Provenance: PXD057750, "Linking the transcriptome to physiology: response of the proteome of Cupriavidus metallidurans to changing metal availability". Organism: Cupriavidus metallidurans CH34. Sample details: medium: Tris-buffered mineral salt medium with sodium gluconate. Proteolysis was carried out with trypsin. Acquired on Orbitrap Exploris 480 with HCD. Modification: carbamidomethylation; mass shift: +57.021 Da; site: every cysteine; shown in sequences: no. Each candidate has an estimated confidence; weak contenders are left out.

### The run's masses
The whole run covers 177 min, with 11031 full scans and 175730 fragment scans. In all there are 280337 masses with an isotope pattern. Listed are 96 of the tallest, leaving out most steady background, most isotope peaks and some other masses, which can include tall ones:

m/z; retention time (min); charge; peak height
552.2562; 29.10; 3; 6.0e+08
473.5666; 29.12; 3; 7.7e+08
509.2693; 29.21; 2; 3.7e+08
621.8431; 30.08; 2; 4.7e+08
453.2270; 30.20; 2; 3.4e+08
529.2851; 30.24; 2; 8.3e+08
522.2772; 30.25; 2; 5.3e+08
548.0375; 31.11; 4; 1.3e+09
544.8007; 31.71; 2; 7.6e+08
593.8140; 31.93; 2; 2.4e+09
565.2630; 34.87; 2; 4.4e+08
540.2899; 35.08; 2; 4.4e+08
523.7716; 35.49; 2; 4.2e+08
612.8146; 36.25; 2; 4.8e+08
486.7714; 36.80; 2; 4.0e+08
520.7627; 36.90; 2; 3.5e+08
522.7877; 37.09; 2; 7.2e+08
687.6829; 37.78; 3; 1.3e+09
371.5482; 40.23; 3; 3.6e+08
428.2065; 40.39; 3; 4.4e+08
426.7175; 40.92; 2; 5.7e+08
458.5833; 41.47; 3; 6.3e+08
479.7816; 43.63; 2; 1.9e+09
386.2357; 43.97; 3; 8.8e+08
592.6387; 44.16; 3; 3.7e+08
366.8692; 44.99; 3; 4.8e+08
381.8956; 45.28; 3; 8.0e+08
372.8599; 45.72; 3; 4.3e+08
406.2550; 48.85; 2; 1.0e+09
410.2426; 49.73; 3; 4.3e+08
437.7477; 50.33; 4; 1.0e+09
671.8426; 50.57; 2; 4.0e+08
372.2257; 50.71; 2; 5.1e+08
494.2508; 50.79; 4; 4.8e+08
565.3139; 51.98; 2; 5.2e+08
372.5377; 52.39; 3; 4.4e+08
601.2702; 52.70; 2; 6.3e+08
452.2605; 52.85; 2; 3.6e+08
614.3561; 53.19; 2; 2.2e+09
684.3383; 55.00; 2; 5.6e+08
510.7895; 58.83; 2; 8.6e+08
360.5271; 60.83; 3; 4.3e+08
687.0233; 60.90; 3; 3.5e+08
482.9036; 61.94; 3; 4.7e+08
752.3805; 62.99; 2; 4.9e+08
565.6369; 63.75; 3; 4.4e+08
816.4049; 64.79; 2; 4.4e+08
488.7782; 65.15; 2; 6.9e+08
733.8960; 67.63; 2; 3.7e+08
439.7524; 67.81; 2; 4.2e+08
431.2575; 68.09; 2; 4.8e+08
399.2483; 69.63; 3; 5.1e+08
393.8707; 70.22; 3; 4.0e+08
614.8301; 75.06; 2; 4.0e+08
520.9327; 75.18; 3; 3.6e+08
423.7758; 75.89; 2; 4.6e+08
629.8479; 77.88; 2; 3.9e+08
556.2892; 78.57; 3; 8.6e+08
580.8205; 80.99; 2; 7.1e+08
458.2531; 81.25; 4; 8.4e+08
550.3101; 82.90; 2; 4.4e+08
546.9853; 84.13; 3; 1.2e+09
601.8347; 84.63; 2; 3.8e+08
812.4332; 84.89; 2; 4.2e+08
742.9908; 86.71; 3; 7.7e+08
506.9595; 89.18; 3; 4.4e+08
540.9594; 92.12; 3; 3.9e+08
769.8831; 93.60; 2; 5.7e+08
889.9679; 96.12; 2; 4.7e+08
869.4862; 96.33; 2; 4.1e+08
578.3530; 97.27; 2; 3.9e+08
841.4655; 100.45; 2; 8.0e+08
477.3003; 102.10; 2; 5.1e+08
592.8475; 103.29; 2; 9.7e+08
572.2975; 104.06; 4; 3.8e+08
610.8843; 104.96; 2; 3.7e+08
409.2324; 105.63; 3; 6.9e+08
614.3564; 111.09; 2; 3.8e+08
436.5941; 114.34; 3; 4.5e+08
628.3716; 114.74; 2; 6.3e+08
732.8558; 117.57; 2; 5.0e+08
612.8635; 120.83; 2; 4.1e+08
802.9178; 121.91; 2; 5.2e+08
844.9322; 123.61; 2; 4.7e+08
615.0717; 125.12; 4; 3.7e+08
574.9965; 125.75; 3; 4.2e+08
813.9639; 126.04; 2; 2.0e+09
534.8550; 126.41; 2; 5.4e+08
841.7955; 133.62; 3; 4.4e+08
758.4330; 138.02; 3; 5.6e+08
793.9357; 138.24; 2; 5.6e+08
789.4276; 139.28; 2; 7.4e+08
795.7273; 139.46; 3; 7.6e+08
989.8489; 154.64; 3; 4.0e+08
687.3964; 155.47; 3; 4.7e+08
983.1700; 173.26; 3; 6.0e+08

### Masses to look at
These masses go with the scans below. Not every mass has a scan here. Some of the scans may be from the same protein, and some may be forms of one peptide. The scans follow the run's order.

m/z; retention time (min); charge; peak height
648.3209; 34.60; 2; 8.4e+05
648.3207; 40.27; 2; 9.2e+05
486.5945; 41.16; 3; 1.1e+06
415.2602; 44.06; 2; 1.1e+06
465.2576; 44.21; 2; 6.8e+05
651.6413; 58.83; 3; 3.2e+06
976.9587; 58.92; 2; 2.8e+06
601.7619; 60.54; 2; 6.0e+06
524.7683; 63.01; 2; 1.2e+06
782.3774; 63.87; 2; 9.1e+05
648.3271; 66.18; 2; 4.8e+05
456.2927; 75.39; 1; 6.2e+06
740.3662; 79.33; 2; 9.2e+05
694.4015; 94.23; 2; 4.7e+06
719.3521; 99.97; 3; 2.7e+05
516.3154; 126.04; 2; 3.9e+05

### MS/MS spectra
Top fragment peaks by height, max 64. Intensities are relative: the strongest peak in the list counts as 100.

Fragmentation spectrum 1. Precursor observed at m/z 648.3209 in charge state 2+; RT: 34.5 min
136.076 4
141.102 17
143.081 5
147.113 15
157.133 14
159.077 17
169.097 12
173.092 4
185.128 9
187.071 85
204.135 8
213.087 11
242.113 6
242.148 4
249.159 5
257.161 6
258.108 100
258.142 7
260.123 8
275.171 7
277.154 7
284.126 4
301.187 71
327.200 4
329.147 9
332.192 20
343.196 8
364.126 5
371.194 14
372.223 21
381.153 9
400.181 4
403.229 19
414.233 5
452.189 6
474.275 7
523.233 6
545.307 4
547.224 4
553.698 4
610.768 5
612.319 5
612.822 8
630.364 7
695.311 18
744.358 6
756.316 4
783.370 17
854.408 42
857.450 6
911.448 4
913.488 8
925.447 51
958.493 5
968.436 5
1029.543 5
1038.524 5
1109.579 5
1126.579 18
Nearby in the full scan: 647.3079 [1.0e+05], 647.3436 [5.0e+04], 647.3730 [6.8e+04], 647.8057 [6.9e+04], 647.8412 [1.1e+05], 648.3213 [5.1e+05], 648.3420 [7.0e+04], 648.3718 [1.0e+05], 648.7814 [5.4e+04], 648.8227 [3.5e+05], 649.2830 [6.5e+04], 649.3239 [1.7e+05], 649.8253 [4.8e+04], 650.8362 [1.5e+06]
Peak labels: -
Sequences that fit: no reliable match

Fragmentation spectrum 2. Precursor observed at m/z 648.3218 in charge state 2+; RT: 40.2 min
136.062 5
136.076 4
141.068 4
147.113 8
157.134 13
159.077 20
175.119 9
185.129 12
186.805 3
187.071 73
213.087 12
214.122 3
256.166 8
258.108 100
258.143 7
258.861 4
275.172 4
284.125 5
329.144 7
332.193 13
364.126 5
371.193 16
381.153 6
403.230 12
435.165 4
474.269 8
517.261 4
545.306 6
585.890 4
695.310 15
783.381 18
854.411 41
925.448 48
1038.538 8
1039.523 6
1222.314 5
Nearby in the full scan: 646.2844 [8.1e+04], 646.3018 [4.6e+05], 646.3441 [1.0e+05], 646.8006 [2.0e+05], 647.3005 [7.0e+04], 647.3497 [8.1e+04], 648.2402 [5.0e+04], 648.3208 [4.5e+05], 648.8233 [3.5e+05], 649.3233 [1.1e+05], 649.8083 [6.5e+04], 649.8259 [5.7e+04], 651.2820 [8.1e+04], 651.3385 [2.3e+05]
Peak labels: 175.119 is y1; 854.411 is y7; 925.448 is y8; 1038.538 is y9; 187.071 is b2; 258.108 is b3; 371.193 is b4; 159.077 is a2; 157.134 is internal AI-CO; 185.129 is internal AI; 256.166 is internal AAI; 136.076 is imm Y
Sequences that fit:
* DAAIATSGDYRR (65%)

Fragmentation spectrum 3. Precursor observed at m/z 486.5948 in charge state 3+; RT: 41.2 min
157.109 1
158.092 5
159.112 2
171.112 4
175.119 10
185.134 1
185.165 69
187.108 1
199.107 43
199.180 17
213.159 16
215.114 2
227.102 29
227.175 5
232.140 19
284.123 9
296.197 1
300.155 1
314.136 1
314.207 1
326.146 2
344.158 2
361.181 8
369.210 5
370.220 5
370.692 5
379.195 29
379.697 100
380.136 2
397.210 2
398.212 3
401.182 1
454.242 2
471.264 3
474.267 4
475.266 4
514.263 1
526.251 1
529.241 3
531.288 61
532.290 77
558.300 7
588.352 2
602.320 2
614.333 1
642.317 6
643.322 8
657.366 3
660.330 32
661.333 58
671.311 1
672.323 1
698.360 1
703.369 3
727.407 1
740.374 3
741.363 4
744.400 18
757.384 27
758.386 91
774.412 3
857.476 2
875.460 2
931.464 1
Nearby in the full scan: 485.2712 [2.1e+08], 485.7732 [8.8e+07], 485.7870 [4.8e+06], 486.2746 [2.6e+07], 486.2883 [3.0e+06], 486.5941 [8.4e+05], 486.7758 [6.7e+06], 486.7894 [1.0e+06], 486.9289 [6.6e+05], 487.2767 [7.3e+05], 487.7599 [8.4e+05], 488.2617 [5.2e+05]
Peak labels: 175.119 is y1; 531.288 is y4; 602.320 is y5; 703.369 is y6; 401.182 is b3; 529.241 is b4; 642.317 is b5; 157.109 is y1-H2O; 158.092 is y1-NH3; 514.263 is y4-NH3
Sequences that fit:
* REDQIITAQVER (70%)
Apparently also in the isolation window: LVPEGIEGR, 2+, precursor 485.27. Ions: 213.159 is b2; 232.140 is y2; 361.181 is y3; 474.267 is y4; 660.330 is y6; 757.384 is y7

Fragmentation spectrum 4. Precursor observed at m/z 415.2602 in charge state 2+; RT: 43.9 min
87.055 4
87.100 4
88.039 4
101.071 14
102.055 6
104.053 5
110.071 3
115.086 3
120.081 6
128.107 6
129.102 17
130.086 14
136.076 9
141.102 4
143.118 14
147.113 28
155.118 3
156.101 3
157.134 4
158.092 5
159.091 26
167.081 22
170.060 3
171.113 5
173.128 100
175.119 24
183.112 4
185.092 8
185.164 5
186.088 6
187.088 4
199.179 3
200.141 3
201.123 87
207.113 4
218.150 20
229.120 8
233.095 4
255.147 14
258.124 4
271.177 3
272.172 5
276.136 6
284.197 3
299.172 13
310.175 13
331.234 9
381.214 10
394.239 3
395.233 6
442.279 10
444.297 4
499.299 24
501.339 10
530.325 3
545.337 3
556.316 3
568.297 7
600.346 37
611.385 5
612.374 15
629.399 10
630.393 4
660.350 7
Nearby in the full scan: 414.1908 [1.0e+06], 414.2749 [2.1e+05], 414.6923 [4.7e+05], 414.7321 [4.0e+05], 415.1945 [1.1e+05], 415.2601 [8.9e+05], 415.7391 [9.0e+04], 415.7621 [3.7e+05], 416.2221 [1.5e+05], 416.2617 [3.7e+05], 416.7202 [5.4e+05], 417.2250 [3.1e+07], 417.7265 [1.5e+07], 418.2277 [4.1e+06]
Peak labels: 147.113 is y1; 218.150 is y2; 331.234 is y3; 501.339 is y5; 629.399 is y6; 201.123 is b2; 612.374 is b6; 129.102 is y1-H2O; 130.086 is y1-NH3; 200.141 is y2-H2O; 183.112 is b2-H2O; 173.128 is a2; 143.118 is internal GI-CO; 158.092 is internal QG-CO; 171.113 is internal GI; 186.088 is internal QG; 284.197 is internal GII; 299.172 is internal IQG; 101.071 is imm Q
Sequences that fit:
* SIQGIIAK (80%)

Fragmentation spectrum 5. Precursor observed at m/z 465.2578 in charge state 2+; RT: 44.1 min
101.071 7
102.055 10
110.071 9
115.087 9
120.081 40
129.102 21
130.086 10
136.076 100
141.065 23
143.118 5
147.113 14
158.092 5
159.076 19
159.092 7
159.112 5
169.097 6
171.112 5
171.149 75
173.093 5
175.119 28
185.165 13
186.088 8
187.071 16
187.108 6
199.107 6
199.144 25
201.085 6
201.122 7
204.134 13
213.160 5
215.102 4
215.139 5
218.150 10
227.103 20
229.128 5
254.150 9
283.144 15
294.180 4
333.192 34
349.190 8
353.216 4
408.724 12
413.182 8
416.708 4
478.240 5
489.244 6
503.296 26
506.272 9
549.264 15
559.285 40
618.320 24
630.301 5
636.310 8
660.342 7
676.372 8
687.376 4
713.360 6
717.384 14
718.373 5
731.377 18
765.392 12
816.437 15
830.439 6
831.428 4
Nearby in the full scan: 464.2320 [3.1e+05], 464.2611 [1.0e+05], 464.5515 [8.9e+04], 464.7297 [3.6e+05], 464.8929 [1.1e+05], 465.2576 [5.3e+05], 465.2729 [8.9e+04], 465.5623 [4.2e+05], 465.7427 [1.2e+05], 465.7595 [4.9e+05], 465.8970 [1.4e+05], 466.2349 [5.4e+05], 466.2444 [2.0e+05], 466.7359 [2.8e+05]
Peak labels: 147.113 is y1; 333.192 is y2; 559.285 is y4; 660.342 is y5; 731.377 is y6; 830.439 is y7; 199.144 is b2; 129.102 is y1-H2O; 130.086 is y1-NH3; 713.360 is y6-H2O; 353.216 is b4-H2O; 765.392 is b7-H2O; 171.149 is a2; 413.182 is internal PEW; 102.055 is imm E; 159.092 is imm W
Sequences that fit:
* VVATPEWK (95%)

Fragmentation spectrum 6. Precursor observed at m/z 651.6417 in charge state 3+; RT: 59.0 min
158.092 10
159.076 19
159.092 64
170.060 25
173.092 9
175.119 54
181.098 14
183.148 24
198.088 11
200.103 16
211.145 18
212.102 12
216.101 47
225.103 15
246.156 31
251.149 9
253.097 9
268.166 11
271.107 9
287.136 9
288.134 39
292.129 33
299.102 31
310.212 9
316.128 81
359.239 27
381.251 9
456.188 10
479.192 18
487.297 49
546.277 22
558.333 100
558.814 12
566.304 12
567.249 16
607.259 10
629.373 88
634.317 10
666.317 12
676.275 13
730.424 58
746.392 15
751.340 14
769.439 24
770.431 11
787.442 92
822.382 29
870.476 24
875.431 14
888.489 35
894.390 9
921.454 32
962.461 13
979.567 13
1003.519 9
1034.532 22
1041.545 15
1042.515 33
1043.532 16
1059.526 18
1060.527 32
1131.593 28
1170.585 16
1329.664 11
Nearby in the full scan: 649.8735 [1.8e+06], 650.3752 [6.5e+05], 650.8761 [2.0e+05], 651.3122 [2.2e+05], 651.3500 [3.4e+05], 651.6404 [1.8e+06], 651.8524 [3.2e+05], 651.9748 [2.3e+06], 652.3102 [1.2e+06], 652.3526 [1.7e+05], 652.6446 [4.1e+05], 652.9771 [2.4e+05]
Peak labels: 175.119 is y1; 546.277 is y4; 746.392 is y6; 875.431 is y7; 962.461 is y8; 1059.526 is y9; 251.149 is b2; 567.249 is b5; 666.317 is b6; 894.390 is b8; 158.092 is y1-NH3; 159.092 is imm W
Sequences that fit:
* HIDSNVNNPSESIGQWR (90%)
Apparently also in the isolation window: WEYQSAQGNTGTAAQIAR, 3+, precursor 651.31. Ions: 246.156 is y2; 316.128 is b2; 359.239 is y3; 479.192 is b3; 487.297 is y4; 558.333 is y5; 629.373 is y6; 787.442 is y8; 888.489 is y9

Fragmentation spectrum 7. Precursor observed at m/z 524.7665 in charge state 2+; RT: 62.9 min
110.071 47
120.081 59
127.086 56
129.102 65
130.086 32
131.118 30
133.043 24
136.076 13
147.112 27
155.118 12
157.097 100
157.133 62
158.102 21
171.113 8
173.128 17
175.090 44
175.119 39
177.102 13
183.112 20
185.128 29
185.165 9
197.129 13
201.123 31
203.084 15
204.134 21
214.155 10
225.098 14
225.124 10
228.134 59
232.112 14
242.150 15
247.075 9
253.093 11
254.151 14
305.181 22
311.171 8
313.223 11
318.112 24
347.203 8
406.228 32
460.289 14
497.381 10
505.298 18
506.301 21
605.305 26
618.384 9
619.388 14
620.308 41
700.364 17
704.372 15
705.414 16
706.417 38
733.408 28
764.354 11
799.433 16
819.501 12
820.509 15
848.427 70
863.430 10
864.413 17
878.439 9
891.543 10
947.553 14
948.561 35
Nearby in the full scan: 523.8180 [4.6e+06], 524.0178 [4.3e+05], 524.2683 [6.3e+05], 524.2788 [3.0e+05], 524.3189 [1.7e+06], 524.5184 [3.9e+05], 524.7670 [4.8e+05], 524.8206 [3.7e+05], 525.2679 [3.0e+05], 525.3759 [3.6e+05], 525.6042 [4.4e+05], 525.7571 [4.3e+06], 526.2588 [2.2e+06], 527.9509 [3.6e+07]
Peak labels: 175.119 is y1; 605.305 is y5; 704.372 is y6; 185.128 is b2; 157.133 is a2; 120.081 is imm F; 133.043 is imm C(cam)
Sequences that fit:
* ALCVFAPDR (75%)
Apparently also in the isolation window: VGALSIVTTGK, 2+, precursor 523.32. Ions: 147.112 is y1; 157.097 is b2; 204.134 is y2; 228.134 is b3; 305.181 is y3; 406.228 is y4; 505.298 is y5; 618.384 is y6; 705.414 is y7

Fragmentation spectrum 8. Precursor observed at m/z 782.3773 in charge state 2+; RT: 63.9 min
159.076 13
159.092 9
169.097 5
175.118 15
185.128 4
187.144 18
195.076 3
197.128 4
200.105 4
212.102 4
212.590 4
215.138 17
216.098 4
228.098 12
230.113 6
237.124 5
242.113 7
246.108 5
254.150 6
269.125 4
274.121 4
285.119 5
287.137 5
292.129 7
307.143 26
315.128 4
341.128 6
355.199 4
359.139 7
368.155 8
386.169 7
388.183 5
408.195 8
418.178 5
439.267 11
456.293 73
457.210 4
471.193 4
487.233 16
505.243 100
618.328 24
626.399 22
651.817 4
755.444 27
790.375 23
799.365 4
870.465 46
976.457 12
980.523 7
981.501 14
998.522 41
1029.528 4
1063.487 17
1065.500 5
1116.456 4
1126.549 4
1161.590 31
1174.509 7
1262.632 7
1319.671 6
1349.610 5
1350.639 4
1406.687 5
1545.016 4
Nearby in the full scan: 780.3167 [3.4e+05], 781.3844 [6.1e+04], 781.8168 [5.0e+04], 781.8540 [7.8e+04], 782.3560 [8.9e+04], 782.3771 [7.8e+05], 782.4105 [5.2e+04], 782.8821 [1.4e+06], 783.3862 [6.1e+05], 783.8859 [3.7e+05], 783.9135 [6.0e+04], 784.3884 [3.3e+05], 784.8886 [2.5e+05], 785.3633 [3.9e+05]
Peak labels: 307.143 is y2; 408.195 is y3; 505.243 is y4; 618.328 is y5; 790.375 is y7; 976.457 is y8; 1063.487 is y9; 1349.610 is y12; 215.138 is b2; 487.233 is y4-H2O; 1174.509 is y10-NH3; 197.128 is b2-H2O; 254.150 is b3-H2O; 355.199 is b4-H2O; 187.144 is a2; 269.125 is internal GTQ-H2O; 287.137 is internal GTQ; 341.128 is internal PTC-H2O; 359.139 is internal PTC; 388.183 is internal TGTQ; 159.092 is imm W
Sequences that fit:
* ITGTQSWGDIPTCK (99%)

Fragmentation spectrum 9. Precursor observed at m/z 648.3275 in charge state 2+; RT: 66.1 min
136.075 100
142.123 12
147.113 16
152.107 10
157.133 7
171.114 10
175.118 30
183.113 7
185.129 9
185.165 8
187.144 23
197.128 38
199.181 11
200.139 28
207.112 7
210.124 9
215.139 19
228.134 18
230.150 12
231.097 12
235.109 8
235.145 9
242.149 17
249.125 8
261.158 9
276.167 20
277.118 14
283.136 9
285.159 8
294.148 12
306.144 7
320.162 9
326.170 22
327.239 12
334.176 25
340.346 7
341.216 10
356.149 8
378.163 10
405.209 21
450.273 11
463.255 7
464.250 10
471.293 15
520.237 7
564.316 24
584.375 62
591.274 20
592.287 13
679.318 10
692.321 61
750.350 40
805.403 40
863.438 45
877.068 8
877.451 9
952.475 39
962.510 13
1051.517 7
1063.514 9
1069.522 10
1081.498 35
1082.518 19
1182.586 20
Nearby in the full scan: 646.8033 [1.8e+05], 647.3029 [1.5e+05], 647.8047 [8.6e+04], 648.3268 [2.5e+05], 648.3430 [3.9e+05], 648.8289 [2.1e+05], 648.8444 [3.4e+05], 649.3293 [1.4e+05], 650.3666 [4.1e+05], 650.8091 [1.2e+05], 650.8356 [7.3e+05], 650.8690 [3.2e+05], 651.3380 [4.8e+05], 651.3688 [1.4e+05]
Peak labels: 175.118 is y1; 276.167 is y2; 405.209 is y3; 520.237 is y4; 591.274 is y5; 692.321 is y6; 805.403 is y7; 952.475 is y8; 215.139 is b2; 1063.514 is y9-H2O; 197.128 is b2-H2O; 326.170 is b3-H2O; 187.144 is a2; 378.163 is internal TEF
Sequences that fit:
* LTEFLTADETR (99%)

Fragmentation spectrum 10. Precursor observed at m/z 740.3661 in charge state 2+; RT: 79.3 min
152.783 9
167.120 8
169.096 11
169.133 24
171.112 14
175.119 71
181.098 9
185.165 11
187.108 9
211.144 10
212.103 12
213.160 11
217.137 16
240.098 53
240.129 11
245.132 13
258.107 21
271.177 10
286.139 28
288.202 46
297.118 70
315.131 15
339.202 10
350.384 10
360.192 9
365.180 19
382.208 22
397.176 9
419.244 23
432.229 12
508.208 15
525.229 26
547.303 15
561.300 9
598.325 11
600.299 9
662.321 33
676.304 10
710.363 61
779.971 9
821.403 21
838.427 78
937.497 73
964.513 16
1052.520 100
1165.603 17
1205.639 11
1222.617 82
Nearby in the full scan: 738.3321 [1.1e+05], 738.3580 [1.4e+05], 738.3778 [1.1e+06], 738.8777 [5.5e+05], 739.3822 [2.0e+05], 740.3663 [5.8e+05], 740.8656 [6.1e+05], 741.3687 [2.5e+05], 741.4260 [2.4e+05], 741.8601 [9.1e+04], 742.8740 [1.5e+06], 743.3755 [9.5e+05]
Peak labels: 175.119 is y1; 288.202 is y2; 419.244 is y3; 547.303 is y4; 710.363 is y5; 838.427 is y6; 937.497 is y7; 1052.520 is y8; 1165.603 is y9; 1222.617 is y10; 258.107 is b2; 315.131 is b3; 271.177 is y2-NH3; 821.403 is y6-NH3; 240.098 is b2-H2O; 297.118 is b3-H2O; 525.229 is b5-H2O; 171.112 is internal GL; 217.137 is internal ML-CO; 245.132 is internal ML; 286.139 is internal GLD
Sequences that fit:
* EQGLDVQYQMLR (99%)

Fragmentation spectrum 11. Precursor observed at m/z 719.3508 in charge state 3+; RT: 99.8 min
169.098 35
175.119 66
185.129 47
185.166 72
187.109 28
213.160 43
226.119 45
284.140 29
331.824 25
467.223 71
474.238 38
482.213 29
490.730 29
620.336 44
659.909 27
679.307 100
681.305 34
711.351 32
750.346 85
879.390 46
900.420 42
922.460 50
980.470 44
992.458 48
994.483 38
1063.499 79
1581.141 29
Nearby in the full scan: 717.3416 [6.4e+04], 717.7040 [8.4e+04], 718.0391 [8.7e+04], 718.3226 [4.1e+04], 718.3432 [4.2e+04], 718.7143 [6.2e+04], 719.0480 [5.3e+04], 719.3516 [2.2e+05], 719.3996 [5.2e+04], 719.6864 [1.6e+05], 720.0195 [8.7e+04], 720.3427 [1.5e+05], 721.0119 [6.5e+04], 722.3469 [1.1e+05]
Peak labels: 175.119 is y1; 467.223 is y3; 679.307 is y5; 750.346 is y6; 879.390 is y7; 992.458 is y8; 1063.499 is y9; 980.470 is b10; 490.730 is b10²⁺; 482.213 is b10-NH3²⁺; 169.098 is internal AP; 185.129 is internal AI; 284.140 is internal PW
Sequences that fit:
* GNKPDGGPWAIALEAPDYER (90%)

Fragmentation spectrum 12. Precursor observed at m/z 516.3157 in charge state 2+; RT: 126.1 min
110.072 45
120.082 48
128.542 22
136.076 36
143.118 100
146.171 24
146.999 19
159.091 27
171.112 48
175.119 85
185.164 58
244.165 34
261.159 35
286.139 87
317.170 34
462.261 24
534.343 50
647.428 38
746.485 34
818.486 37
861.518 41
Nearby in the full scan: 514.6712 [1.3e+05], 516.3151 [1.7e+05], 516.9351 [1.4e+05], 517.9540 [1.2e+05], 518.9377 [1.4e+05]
Peak labels: 175.119 is y1; 534.343 is y4; 647.428 is y5; 746.485 is y6; 861.518 is y7; 171.112 is b2; 286.139 is b3; 143.118 is a2; 261.159 is internal LF; 120.082 is imm F
Sequences that fit:
* GLDVLFIVR (99%)

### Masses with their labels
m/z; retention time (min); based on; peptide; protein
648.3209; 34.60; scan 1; unknown; -
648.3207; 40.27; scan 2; DAAIATSGDYRR (uncertain); apbE, if the peptide is right
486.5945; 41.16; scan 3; REDQIITAQVER (uncertain); tctC, if the peptide is right
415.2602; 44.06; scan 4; SIQGIIAK (uncertain); tctC, if the peptide is right
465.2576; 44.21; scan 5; VVATPEWK; tctC
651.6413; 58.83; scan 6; HIDSNVNNPSESIGQWR; tctC
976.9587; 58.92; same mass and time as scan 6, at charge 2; HIDSNVNNPSESIGQWR; tctC
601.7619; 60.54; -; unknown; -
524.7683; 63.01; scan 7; ALCVFAPDR (uncertain); tctC, if the peptide is right
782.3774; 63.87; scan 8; ITGTQSWGDIPTCK; tctC
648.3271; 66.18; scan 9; LTEFLTADETR; tctC
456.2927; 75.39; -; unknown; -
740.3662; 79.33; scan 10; EQGLDVQYQMLR; tctC
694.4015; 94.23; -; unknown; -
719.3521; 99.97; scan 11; GNKPDGGPWAIALEAPDYER; apbE
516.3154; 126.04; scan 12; GLDVLFIVR; apbE

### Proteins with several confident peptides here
- Scans 5, 6, 8, 9 and 10: 5 peptides of Periplasmic tricarboxylate binding receptor (TctC) (tctC, Q1LBI8). These scans cover residues 199-215, 236-261, 284-291 and 309-319 of its 333 residues. Scans 3, 4 and 7 may belong here too.
- Scans 11 and 12: 2 peptides of FAD:protein FMN transferase (apbE, Q1LC79). These scans cover residues 199-218 and 301-309 of its 329 residues. Scan 2 may belong here too.